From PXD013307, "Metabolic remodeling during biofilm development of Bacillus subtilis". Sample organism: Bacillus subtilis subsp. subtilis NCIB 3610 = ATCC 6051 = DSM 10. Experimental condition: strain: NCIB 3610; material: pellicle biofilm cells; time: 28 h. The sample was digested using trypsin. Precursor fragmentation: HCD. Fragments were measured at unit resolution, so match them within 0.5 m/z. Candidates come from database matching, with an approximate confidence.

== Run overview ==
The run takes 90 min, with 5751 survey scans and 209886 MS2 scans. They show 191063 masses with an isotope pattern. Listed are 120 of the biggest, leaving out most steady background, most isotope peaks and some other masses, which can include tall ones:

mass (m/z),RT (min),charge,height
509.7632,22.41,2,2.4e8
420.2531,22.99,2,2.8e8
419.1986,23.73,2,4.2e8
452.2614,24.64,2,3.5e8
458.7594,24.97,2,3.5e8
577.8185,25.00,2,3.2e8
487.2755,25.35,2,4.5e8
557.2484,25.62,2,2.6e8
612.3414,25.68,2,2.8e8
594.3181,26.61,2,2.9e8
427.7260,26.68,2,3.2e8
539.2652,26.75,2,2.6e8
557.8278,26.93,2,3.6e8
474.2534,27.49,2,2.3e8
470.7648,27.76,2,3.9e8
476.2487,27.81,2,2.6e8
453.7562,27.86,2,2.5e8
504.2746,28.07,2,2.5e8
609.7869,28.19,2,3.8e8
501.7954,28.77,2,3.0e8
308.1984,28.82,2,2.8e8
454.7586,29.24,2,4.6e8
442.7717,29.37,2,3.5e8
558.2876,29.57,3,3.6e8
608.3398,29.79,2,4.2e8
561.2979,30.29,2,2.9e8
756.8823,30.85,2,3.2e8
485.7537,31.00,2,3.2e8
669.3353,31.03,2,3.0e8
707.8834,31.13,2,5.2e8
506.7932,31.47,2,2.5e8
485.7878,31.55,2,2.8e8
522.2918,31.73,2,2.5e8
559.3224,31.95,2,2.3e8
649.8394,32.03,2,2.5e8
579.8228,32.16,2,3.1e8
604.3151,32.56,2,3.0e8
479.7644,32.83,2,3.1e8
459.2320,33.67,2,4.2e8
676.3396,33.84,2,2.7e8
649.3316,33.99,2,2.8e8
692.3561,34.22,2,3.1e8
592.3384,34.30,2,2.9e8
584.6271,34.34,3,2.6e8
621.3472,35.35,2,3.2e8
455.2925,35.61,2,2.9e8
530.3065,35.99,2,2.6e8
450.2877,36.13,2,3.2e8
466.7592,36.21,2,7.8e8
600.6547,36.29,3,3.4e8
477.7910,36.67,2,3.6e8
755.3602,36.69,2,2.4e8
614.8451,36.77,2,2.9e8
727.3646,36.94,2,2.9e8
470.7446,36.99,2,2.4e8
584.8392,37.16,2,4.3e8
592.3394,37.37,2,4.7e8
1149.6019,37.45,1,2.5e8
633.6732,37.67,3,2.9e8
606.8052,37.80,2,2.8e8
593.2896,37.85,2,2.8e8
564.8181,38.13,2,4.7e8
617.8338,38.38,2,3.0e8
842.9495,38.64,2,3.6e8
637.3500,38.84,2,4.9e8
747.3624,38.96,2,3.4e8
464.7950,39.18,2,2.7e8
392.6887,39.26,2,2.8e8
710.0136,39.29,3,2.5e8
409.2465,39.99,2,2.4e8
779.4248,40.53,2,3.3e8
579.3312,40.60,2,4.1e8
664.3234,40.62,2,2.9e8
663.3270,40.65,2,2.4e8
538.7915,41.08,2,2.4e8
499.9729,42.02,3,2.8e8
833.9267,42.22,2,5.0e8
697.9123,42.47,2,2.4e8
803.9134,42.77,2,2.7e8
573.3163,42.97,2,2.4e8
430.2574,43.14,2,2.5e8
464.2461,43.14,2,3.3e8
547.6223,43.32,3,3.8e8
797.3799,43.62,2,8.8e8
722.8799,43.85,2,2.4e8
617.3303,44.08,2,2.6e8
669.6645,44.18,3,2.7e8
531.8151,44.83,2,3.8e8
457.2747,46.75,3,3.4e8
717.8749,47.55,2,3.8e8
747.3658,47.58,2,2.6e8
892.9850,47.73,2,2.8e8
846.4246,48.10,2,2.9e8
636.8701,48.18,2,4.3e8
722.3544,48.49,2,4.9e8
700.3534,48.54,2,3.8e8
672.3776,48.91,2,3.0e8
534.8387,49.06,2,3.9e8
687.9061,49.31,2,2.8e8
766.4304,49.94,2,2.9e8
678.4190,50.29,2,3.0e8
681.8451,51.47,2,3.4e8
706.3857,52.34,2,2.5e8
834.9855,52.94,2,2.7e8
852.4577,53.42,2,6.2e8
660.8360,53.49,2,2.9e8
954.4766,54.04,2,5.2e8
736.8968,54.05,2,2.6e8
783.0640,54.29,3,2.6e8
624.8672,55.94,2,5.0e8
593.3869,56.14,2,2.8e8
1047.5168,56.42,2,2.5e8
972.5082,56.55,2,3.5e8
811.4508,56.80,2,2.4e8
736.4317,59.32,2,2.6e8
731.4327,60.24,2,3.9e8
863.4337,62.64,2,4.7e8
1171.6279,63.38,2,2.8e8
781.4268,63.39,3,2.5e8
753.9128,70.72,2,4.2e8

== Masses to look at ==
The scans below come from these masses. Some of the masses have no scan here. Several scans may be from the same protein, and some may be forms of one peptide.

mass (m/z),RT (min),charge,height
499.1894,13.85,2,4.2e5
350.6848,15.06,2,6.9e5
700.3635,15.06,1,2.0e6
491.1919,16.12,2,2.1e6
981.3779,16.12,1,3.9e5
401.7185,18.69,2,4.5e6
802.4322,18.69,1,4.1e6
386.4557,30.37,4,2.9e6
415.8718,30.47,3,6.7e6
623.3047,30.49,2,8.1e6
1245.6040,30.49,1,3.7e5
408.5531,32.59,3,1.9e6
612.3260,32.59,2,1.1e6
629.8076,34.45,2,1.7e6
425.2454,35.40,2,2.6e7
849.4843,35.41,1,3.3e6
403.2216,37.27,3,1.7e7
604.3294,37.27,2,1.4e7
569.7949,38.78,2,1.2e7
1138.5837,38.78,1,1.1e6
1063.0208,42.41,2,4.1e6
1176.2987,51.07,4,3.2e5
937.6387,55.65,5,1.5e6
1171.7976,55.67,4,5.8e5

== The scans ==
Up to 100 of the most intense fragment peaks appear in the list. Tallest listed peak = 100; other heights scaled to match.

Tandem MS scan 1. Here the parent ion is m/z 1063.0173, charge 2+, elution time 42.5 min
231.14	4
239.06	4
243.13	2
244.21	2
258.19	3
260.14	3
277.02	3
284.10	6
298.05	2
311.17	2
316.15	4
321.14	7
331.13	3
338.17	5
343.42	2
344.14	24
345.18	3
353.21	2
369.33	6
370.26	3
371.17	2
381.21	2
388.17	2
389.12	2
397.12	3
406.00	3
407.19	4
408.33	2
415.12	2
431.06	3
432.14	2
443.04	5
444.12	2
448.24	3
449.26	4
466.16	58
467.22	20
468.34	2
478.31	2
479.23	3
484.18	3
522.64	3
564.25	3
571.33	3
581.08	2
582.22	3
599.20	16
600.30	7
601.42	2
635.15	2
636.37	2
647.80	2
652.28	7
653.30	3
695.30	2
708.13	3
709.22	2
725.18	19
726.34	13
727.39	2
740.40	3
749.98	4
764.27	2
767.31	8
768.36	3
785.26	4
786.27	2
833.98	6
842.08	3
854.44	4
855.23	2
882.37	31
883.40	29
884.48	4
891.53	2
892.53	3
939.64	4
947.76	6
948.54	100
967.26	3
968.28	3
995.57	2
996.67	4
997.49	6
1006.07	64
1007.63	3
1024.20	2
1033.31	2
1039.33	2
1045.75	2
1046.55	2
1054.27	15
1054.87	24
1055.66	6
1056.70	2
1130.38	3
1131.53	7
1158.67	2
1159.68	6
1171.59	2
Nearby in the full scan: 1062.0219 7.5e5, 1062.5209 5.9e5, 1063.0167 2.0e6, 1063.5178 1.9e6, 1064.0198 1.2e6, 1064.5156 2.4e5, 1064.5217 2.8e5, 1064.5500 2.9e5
Best candidate: DDLVRPADLYLEGSDQYR (0.99)
Source protein: Isoleucine--tRNA ligase (ileS, Q45477)
Identified fragments:
* 316.15 = a3
* 338.17 = y2
* 344.14 = b3
* 415.12 = a4
* 466.16 = y3
* 467.22 = y3 M+1
* 582.22 = b5-NH3
* 599.20 = b5
* 600.30 = b5 M+1
* 725.18 = y6
* 767.31 = b7
* 768.36 = b7 M+1
* 882.37 = b8
* 1054.27 = precursor-H2O²⁺
* 1054.87 = precursor-NH3²⁺

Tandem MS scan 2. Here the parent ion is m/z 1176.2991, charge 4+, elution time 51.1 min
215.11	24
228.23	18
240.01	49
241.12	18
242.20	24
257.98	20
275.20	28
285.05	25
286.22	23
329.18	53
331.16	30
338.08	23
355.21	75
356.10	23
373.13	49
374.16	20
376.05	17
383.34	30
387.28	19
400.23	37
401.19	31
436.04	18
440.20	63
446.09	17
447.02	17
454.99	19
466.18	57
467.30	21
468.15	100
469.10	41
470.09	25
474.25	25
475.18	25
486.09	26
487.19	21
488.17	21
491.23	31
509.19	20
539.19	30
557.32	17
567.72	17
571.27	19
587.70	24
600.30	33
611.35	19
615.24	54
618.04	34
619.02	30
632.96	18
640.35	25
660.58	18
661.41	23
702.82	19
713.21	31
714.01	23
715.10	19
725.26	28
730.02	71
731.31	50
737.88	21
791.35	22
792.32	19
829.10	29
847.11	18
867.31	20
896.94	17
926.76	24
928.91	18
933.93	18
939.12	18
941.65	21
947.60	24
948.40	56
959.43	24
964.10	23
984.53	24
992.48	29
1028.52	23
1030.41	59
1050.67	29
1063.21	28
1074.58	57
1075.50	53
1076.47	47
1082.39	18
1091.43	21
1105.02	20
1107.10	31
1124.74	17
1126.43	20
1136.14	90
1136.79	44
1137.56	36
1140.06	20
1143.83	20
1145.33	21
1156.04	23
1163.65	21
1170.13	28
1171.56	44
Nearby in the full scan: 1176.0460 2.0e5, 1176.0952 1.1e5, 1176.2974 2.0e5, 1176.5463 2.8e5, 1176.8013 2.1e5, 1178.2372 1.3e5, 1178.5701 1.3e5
Best candidate: EQDIM(ox)DVWFDSGSSHQAVLEERDDLVRPADLYLEGSDQYR as its M+2 isotope (0.90)
Source protein: Isoleucine--tRNA ligase (ileS, Q45477)
Identified fragments:
* 257.98 = b2
* 338.08 = y2
* 373.13 = b3
* 466.18 = y3
* 467.30 = y3 M+1
* 486.09 = b4
* 615.24 = b5-H2O
* 725.26 = y6
* 1063.21 = y18²⁺
* 1107.10 = y29³⁺
* 1136.14 = y30³⁺
* 1171.56 = precursor-H2O⁴⁺

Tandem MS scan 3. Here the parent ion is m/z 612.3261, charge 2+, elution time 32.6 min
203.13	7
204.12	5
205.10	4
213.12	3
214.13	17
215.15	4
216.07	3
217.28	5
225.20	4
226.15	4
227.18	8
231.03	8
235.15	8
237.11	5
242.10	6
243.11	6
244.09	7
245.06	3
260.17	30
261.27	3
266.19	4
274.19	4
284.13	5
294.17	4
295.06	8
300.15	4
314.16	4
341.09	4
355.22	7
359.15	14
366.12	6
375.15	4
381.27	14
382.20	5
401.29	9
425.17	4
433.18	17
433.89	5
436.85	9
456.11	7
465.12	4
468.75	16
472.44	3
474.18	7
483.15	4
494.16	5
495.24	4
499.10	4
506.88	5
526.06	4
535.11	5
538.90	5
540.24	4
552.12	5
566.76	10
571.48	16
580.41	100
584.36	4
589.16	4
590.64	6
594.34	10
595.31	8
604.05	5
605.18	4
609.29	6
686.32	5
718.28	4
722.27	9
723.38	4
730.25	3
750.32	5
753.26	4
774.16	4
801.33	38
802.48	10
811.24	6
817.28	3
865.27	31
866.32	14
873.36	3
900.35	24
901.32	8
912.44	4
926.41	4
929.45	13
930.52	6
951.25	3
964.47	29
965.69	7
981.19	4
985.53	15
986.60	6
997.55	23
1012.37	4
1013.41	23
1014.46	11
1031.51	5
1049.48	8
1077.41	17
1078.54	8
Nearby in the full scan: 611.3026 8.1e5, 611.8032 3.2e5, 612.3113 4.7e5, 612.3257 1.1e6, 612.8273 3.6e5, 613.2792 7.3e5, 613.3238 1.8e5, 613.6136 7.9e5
Best candidate: FM(ox)ALRDDVLK (0.99)
Source protein: Isoleucine--tRNA ligase (ileS, Q45477)
Identified fragments:
* 242.10 = y2-H2O
* 260.17 = y2
* 295.06 = b2
* 359.15 = y3
* 366.12 = b3
* 433.18 = b7²⁺
* 474.18 = y4
* 589.16 = y5
* 722.27 = a6
* 750.32 = b6
* 865.27 = b7
* 866.32 = b7 M+1
* 912.44 = y8-NH3
* 929.45 = y8
* 930.52 = y8 M+1
* 964.47 = b8
* 1049.48 = a9
* 1077.41 = b9
* 1078.54 = b9 M+1

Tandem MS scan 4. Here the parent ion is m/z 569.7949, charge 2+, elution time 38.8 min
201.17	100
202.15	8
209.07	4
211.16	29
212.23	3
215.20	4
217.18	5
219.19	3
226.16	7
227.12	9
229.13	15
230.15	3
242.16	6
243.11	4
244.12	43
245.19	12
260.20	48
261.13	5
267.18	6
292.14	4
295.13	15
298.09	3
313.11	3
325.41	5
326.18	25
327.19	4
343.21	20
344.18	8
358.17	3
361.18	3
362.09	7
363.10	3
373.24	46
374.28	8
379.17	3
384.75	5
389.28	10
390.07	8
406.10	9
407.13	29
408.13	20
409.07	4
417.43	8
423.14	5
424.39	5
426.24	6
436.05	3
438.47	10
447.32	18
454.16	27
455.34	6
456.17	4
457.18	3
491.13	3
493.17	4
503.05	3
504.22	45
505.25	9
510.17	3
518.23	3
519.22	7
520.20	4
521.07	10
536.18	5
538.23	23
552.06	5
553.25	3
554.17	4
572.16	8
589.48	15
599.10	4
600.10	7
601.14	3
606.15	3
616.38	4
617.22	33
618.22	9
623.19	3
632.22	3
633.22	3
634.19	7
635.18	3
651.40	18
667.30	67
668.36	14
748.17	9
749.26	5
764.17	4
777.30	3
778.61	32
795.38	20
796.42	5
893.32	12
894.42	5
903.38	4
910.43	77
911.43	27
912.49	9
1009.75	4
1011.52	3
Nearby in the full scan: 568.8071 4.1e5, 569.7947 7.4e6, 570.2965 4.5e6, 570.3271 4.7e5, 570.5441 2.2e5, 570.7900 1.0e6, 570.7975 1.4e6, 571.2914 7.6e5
Best candidate: EVDQYMLIK (0.99)
Source protein: Isoleucine--tRNA ligase (ileS, Q45477)
Identified fragments:
* 201.17 = a2
* 211.16 = b2-H2O
* 229.13 = b2
* 242.16 = y2-H2O
* 260.20 = y2
* 326.18 = b3-H2O
* 373.24 = y3
* 374.28 = y3 M+1
* 454.16 = b4-H2O
* 455.34 = b4-H2O M+1
* 504.22 = y4
* 617.22 = b5-H2O
* 667.30 = y5
* 668.36 = y5 M+1
* 748.17 = b6-H2O
* 795.38 = y6
* 796.42 = y6 M+1
* 893.32 = y7-NH3
* 894.42 = y7-NH3 M+1
* 910.43 = y7
* 911.43 = y7 M+1

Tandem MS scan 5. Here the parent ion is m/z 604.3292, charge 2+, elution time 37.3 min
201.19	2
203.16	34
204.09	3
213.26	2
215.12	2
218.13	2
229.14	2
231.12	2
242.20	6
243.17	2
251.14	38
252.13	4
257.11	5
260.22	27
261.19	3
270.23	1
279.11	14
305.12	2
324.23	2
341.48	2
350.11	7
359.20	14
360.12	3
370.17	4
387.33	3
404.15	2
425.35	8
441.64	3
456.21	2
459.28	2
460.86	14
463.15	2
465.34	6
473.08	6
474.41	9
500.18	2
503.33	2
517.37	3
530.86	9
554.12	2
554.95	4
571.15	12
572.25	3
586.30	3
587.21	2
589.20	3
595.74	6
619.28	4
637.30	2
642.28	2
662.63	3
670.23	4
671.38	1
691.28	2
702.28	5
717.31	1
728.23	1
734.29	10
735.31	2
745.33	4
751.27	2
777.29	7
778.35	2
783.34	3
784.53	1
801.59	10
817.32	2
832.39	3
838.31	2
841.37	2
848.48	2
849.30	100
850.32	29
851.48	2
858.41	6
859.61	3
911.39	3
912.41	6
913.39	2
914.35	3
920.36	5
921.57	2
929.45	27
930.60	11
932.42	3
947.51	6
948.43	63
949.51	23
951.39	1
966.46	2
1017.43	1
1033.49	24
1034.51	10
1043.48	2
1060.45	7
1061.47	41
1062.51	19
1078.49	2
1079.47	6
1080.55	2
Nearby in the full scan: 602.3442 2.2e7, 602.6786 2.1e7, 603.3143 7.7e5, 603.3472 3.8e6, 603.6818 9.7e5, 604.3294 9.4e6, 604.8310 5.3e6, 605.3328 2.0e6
Relative to scan 3, the neutral mass is about 15.99 Da lighter. Shared peaks include that scan's y2, y3, y5 and y8. Moved by the same mass: scan 3's b2 to 279.11, b3 to 350.11, b6 to 734.29, b7 to 849.30, b8 to 948.43.
Best candidate: FMALRDDVLK (0.99)
Source protein: Isoleucine--tRNA ligase (ileS, Q45477)
Identified fragments:
* 242.20 = y2-H2O
* 251.14 = a2
* 260.22 = y2
* 279.11 = b2
* 350.11 = b3
* 359.20 = y3
* 360.12 = y3 M+1
* 530.86 = y9²⁺
* 571.15 = y5-H2O
* 589.20 = y5
* 619.28 = b5
* 734.29 = b6
* 735.31 = b6 M+1
* 745.33 = y6
* 832.39 = b7-NH3
* 849.30 = b7
* 850.32 = b7 M+1
* 858.41 = y7
* 859.61 = y7 M+1
* 911.39 = y8-H2O
* 912.41 = y8-NH3
* 913.39 = y8-NH3 M+1
* 929.45 = y8
* 930.60 = y8 M+1
* 948.43 = b8
* 949.51 = b8 M+1
* 1033.49 = a9
* 1060.45 = y9
* 1061.47 = b9
* 1062.51 = b9 M+1

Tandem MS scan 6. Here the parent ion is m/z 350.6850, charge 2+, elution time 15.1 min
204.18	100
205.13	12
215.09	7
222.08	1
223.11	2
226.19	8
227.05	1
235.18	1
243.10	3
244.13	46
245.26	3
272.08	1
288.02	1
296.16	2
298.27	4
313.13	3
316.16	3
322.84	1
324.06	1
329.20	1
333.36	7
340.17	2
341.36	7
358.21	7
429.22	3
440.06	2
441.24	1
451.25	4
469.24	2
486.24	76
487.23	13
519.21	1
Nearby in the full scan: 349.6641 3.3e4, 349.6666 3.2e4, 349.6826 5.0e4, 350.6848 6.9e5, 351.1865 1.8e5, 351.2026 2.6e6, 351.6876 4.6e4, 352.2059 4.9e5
Best candidate: DVGANPK (0.99)
Source protein: Isoleucine--tRNA ligase (ileS, Q45477)
Identified fragments:
* 215.09 = b2
* 226.19 = y2-H2O
* 244.13 = y2 or a3
* 358.21 = y3
* 486.24 = y5
* 487.23 = y5 M+1

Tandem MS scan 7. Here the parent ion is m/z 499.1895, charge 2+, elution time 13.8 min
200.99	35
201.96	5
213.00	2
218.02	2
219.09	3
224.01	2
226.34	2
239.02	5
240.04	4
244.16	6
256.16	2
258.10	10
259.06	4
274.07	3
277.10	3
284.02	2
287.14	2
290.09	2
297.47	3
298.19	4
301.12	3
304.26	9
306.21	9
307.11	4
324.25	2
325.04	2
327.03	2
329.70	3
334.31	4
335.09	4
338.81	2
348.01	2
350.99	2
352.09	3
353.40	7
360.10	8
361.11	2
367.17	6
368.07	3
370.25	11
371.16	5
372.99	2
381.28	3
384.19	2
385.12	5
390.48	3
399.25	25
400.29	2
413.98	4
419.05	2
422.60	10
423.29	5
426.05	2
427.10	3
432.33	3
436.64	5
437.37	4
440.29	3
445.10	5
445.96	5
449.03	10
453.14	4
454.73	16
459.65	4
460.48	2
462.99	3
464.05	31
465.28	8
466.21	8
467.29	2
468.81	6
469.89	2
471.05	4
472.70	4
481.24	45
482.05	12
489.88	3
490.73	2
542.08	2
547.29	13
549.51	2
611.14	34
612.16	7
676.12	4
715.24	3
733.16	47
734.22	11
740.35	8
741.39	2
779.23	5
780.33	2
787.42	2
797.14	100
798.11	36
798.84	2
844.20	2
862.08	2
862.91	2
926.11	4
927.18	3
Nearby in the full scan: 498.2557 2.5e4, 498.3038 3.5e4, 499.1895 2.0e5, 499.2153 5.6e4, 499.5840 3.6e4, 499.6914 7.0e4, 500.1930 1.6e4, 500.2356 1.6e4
Best candidate: AEGEM(ox)C(cam)ER (0.99)
Source protein: Isoleucine--tRNA ligase (ileS, Q45477)
Identified fragments:
* 200.99 = b2
* 258.10 = b3
* 304.26 = y2
* 306.21 = y4²⁺
* 399.25 = y6²⁺
* 454.73 = y7-H2O²⁺
* 464.05 = y3
* 611.14 = y4
* 612.16 = y4 M+1
* 676.12 = b6-H2O
* 740.35 = y5
* 741.39 = y5 M+1
* 779.23 = y6-H2O
* 780.33 = y6-H2O M+1
* 797.14 = y6
* 798.11 = y6 M+1

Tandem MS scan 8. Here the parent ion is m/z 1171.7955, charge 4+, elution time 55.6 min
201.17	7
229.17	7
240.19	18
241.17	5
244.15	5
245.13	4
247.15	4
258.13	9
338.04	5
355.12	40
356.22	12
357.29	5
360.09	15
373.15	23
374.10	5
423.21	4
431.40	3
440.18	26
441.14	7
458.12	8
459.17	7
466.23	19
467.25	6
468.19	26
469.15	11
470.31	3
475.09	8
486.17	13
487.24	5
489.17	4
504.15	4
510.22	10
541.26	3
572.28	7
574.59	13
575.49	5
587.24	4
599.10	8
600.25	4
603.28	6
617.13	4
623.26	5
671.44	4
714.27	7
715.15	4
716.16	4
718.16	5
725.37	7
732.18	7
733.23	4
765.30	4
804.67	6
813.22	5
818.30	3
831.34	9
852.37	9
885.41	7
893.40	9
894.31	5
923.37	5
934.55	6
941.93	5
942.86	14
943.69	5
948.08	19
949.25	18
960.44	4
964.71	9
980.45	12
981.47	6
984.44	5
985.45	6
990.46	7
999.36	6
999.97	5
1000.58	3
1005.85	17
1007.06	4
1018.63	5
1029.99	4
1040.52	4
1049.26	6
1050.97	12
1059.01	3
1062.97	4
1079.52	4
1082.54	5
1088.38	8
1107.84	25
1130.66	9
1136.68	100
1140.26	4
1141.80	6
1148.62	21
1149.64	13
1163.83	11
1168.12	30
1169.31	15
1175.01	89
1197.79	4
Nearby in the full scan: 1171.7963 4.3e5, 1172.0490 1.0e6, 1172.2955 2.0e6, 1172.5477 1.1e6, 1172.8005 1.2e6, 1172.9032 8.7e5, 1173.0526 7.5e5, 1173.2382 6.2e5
Relative to scan 1, the neutral mass is about 2559.13 Da heavier. The peaks in common include scan 1's y2, y3 and y6.
Best candidate: EQDIMDVWFDSGSSHQAVLEERDDLVRPADLYLEGSDQYR (0.90)
Source protein: Isoleucine--tRNA ligase (ileS, Q45477)
Identified fragments:
* 240.19 = b2-H2O
* 258.13 = b2
* 338.04 = y2
* 355.12 = b3-H2O
* 356.22 = b3-H2O M+1
* 373.15 = b3
* 374.10 = b3 M+1
* 466.23 = y3
* 467.25 = y3 M+1
* 468.19 = b4-H2O
* 469.15 = b4-H2O M+1
* 486.17 = b4
* 487.24 = b4 M+1
* 599.10 = b5-H2O
* 617.13 = b5
* 714.27 = b6-H2O
* 715.15 = b6-H2O M+1
* 725.37 = y6
* 732.18 = b6
* 733.23 = b6 M+1
* 831.34 = b7
* 948.08 = y16²⁺
* 1130.66 = y9

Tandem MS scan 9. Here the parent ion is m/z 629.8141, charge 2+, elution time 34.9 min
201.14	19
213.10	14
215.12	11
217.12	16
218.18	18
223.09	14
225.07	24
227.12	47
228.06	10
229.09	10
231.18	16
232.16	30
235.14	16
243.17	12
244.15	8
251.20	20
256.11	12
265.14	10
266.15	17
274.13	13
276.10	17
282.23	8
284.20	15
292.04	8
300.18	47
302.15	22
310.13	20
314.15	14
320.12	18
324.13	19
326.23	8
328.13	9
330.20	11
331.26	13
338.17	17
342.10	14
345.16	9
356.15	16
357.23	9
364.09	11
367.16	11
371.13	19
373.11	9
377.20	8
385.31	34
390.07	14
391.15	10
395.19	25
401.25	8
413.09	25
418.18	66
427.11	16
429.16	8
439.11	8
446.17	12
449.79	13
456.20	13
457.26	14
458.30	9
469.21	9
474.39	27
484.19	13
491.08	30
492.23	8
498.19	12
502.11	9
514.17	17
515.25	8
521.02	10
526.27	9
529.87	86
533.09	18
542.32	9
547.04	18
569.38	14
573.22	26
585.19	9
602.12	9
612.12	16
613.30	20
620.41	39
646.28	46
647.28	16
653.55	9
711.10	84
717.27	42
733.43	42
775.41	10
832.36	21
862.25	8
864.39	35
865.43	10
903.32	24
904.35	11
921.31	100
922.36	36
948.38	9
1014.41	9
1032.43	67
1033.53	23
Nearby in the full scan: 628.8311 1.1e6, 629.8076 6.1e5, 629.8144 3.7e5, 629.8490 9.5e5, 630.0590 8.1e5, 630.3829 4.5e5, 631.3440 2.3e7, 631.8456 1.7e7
Best candidate: LSHGFALDGEGR (0.99)
Source protein: Isoleucine--tRNA ligase (ileS, Q45477)
Identified fragments:
* 201.14 = b2
* 215.12 = y2-NH3
* 232.16 = y2
* 310.13 = a3
* 320.12 = b3-H2O
* 338.17 = b3
* 367.16 = a4
* 377.20 = b4-H2O
* 395.19 = b4
* 418.18 = y4
* 529.87 = y10²⁺
* 542.32 = b5
* 613.30 = b6
* 646.28 = y6
* 647.28 = y6 M+1
* 717.27 = y7
* 864.39 = y8
* 865.43 = y8 M+1
* 921.31 = y9
* 922.36 = y9 M+1

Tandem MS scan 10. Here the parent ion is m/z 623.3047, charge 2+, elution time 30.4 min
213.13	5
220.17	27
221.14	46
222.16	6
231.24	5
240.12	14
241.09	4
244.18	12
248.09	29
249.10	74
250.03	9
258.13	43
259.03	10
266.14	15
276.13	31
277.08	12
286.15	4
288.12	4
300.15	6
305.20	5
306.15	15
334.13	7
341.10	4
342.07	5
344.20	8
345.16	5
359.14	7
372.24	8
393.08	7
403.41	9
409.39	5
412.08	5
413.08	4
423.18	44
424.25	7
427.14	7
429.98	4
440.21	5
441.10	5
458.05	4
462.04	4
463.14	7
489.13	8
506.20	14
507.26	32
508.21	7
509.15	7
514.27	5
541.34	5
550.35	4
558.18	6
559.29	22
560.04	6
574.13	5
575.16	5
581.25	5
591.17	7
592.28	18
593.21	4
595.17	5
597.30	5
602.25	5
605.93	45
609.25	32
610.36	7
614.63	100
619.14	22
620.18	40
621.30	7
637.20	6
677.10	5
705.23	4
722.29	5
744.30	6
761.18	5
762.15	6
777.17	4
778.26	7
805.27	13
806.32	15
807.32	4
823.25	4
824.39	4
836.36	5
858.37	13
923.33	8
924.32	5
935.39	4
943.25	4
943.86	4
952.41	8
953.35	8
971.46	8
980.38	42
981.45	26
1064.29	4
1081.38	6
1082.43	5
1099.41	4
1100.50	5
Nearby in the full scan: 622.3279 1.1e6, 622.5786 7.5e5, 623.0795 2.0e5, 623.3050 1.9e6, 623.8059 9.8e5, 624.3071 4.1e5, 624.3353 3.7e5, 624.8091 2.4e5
Best candidate: QHGSNIWFEK (0.99)
Source protein: Isoleucine--tRNA ligase (ileS, Q45477)
Identified fragments:
* 248.09 = b2-H2O
* 249.10 = b2-NH3
* 258.13 = y2-H2O
* 266.14 = b2
* 276.13 = y2
* 306.15 = b3-NH3
* 393.08 = b4-NH3
* 423.18 = y3
* 424.25 = y3 M+1
* 506.20 = b5-H2O
* 559.29 = y9²⁺
* 592.28 = y4-NH3
* 593.21 = y4-NH3 M+1
* 609.25 = y4
* 610.36 = y4 M+1
* 614.63 = precursor-H2O²⁺
* 637.20 = b6
* 722.29 = y5
* 805.27 = b7-H2O
* 806.32 = b7-NH3
* 807.32 = b7-NH3 M+1
* 823.25 = b7
* 836.36 = y6
* 923.33 = y7
* 924.32 = y7 M+1
* 952.41 = b8-H2O
* 980.38 = y8
* 981.45 = y8 M+1
* 1081.38 = b9-H2O
* 1100.50 = y9-NH3

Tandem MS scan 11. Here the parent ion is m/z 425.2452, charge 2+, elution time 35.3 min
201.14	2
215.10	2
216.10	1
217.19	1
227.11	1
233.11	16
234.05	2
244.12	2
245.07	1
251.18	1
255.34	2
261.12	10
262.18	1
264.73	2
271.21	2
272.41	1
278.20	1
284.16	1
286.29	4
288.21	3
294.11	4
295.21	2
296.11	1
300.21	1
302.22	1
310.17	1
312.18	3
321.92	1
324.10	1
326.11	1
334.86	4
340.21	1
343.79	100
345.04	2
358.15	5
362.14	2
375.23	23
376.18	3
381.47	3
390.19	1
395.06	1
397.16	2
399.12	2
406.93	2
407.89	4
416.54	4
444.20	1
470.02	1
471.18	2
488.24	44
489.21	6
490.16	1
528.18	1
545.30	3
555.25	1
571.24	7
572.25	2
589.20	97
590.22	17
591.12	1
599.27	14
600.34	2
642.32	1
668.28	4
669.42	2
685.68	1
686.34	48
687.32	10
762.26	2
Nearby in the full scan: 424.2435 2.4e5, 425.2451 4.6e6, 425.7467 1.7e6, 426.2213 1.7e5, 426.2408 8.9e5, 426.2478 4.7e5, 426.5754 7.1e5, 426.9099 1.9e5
Best candidate: YPTLSLR (0.99)
Source protein: Isoleucine--tRNA ligase (ileS, Q45477)
Identified fragments:
* 233.11 = a2
* 261.12 = b2
* 271.21 = y2-NH3
* 288.21 = y2
* 343.79 = y6²⁺
* 358.15 = y3-NH3
* 362.14 = b3
* 375.23 = y3
* 376.18 = y3 M+1
* 488.24 = y4
* 489.21 = y4 M+1
* 571.24 = y5-H2O
* 589.20 = y5
* 590.22 = y5 M+1
* 668.28 = y6-H2O
* 686.34 = y6
* 687.32 = y6 M+1

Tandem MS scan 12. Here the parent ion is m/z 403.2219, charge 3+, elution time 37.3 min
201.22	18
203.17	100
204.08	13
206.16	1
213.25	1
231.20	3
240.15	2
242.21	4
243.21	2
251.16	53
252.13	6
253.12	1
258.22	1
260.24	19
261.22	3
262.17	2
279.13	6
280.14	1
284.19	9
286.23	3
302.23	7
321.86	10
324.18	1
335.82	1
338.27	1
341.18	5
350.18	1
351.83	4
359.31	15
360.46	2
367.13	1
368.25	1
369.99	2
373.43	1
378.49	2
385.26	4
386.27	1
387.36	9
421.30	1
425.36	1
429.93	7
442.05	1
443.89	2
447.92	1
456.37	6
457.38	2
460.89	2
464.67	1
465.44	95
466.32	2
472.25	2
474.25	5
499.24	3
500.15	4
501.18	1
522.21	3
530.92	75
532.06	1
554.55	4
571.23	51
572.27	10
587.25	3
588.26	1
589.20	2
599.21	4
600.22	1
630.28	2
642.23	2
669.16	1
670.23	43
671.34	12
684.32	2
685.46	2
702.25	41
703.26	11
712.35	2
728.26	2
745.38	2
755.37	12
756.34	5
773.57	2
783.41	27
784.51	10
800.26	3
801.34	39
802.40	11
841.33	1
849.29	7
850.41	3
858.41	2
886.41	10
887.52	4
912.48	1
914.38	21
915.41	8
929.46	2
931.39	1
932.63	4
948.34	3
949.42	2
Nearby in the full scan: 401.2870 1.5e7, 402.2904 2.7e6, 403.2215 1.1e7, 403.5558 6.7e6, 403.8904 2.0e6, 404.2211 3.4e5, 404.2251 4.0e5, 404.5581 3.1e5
Same neutral mass as scan 5, at another charge and at about the same time. Shared peaks include that scan's b2, b7, b8, y2, y3, y7, y8 and y9²⁺.
Best candidate: FMALRDDVLK (0.99)
Source protein: Isoleucine--tRNA ligase (ileS, Q45477)
Identified fragments:
* 242.21 = y2-H2O
* 251.16 = a2
* 260.24 = y2
* 279.13 = b2
* 359.31 = y3
* 360.46 = y3 M+1
* 429.93 = y7²⁺
* 465.44 = y8²⁺
* 474.25 = y4
* 530.92 = y9²⁺
* 849.29 = b7
* 850.41 = b7 M+1
* 858.41 = y7
* 929.46 = y8
* 948.34 = b8
* 949.42 = b8 M+1

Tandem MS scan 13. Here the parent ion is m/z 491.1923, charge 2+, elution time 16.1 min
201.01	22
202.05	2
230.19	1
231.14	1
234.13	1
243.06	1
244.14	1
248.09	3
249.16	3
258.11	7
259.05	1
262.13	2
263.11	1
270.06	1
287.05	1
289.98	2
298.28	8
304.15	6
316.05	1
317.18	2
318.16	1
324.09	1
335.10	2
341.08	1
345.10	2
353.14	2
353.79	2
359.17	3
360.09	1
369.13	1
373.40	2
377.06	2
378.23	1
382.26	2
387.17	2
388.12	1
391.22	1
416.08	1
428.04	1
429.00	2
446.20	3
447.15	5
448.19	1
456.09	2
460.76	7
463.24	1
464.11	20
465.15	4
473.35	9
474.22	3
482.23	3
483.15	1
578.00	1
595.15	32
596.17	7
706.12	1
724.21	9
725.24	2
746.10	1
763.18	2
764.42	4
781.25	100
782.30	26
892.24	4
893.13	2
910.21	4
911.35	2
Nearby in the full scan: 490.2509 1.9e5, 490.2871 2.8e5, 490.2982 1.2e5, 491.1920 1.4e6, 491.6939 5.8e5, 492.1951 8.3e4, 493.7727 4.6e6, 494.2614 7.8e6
Compared with scan 7, this peptide measures about 15.99 Da lighter. Shared peaks include that scan's b2, b3, y2 and y3. Moved by the same mass, divided by the ion's charge: that scan's y4 to 595.15, y4²⁺ to 298.28, y5 to 724.21, y6 to 781.25.
Best candidate: AEGEMC(cam)ER (0.99)
Source protein: Isoleucine--tRNA ligase (ileS, Q45477)
Identified fragments:
* 201.01 = b2
* 258.11 = b3
* 298.28 = y4²⁺
* 304.15 = y2
* 359.17 = a4
* 387.17 = b4
* 446.20 = y3-H2O
* 447.15 = y3-NH3
* 448.19 = y3-NH3 M+1
* 464.11 = y3
* 465.15 = y3 M+1
* 482.23 = precursor-H2O²⁺
* 595.15 = y4
* 596.17 = y4 M+1
* 724.21 = y5
* 725.24 = y5 M+1
* 763.18 = y6-H2O
* 781.25 = y6
* 782.30 = y6 M+1
* 892.24 = y7-H2O
* 893.13 = y7-H2O M+1
* 910.21 = y7
* 911.35 = y7 M+1

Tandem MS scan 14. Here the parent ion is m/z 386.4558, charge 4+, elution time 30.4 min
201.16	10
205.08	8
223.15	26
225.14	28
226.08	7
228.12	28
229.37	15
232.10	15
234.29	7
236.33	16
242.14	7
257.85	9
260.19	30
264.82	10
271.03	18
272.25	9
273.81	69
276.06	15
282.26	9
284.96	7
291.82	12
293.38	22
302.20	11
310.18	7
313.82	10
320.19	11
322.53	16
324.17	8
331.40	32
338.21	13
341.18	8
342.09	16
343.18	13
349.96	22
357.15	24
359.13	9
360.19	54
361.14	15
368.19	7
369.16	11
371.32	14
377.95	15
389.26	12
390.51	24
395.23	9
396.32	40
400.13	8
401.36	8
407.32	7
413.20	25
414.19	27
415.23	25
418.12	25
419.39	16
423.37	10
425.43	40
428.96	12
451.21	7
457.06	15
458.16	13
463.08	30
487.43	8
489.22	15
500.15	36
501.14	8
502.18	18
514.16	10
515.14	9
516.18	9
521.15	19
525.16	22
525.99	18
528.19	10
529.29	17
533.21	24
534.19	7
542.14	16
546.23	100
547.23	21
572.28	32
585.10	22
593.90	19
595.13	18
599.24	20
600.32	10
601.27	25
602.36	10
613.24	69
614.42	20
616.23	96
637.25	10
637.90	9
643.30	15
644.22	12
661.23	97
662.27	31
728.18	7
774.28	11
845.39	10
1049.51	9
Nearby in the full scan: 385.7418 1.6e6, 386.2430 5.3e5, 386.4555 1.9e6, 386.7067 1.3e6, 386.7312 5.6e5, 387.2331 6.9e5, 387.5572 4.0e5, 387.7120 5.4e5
Best candidate: GVLSHGFALDGEGRK (0.99)
Source protein: Isoleucine--tRNA ligase (ileS, Q45477)
Identified fragments:
* 242.14 = a3
* 273.81 = y5²⁺
* 331.40 = y6²⁺ or y9³⁺
* 349.96 = b7²⁺
* 357.15 = b4
* 360.19 = y3
* 361.14 = y3 M+1
* 396.32 = y11³⁺
* 423.37 = y8²⁺
* 425.43 = y12³⁺
* 463.08 = y13³⁺
* 489.22 = y4
* 525.16 = y10²⁺
* 528.19 = y5-H2O or b11²⁺
* 533.21 = b6-H2O
* 534.19 = b6-H2O M+1
* 546.23 = y5
* 547.23 = y5 M+1
* 593.90 = y11²⁺
* 637.25 = y12²⁺
* 643.30 = y6-H2O
* 661.23 = y6
* 662.27 = y6 M+1
* 774.28 = y7
* 845.39 = y8
* 1049.51 = y10

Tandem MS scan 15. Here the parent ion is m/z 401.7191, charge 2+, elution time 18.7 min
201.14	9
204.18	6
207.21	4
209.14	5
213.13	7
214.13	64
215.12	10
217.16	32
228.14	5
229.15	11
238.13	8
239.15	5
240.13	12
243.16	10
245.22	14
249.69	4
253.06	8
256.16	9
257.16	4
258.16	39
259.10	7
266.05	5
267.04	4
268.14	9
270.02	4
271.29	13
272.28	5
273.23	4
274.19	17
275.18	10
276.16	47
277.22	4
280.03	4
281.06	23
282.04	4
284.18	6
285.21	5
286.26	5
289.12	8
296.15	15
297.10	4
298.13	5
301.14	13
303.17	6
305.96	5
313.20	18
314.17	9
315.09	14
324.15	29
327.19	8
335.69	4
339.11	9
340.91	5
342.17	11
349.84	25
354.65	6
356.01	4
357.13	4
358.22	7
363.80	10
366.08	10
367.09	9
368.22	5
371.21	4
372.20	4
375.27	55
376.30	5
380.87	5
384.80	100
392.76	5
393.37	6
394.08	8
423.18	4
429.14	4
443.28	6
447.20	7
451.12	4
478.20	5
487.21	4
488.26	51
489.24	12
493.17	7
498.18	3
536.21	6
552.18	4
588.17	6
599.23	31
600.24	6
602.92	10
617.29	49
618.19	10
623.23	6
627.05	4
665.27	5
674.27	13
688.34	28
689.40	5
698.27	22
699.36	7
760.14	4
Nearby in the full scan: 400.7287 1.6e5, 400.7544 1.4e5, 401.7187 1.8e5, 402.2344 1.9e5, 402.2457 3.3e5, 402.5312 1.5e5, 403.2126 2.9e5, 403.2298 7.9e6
Best candidate: NAEIVEK (0.90)
Source protein: Isoleucine--tRNA ligase (ileS, Q45477)
Identified fragments:
* 258.16 = y2-H2O
* 276.16 = y2
* 298.13 = b3-NH3
* 315.09 = b3
* 357.13 = y3-H2O
* 375.27 = y3
* 376.30 = y3 M+1
* 488.26 = y4
* 489.24 = y4 M+1
* 617.29 = y5
* 618.19 = y5 M+1
* 688.34 = y6
* 689.40 = y6 M+1

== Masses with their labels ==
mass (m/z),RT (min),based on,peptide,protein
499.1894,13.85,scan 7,AEGEM(ox)C(cam)ER,ileS
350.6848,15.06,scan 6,DVGANPK,ileS
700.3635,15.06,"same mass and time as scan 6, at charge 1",DVGANPK,ileS
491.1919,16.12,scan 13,AEGEMC(cam)ER,ileS
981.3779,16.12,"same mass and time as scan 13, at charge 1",AEGEMC(cam)ER,ileS
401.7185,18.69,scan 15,NAEIVEK,ileS
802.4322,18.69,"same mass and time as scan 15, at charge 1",NAEIVEK,ileS
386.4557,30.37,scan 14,GVLSHGFALDGEGRK,ileS
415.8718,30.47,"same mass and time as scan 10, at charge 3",QHGSNIWFEK,ileS
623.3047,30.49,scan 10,QHGSNIWFEK,ileS
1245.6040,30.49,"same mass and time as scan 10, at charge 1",QHGSNIWFEK,ileS
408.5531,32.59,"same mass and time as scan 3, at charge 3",FM(ox)ALRDDVLK,ileS
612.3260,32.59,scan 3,FM(ox)ALRDDVLK,ileS
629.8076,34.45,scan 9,LSHGFALDGEGR,ileS
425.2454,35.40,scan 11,YPTLSLR,ileS
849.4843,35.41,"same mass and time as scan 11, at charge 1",YPTLSLR,ileS
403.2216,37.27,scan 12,FMALRDDVLK,ileS
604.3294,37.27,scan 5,FMALRDDVLK,ileS
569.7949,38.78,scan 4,EVDQYMLIK,ileS
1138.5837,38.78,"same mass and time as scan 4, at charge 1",EVDQYMLIK,ileS
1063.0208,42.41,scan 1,DDLVRPADLYLEGSDQYR,ileS
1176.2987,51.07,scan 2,EQDIM(ox)DVWFDSGSSHQAVLEERDDLVRPADLYLEGSDQYR as its M+2 isotope,ileS
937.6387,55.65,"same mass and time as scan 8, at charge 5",EQDIMDVWFDSGSSHQAVLEERDDLVRPADLYLEGSDQYR,ileS
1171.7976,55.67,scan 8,EQDIMDVWFDSGSSHQAVLEERDDLVRPADLYLEGSDQYR,ileS

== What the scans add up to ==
- Scans 1, 2, 3, 4, 5, 6, 7, 8, 9, 10, 11, 12, 13, 14 and 15: 11 peptides of Isoleucine--tRNA ligase (ileS, Q45477). These scans cover residues 488-497, 520-559, 580-594, 675-683, 802-811, 883-890 and 897-917 of its 921 residues.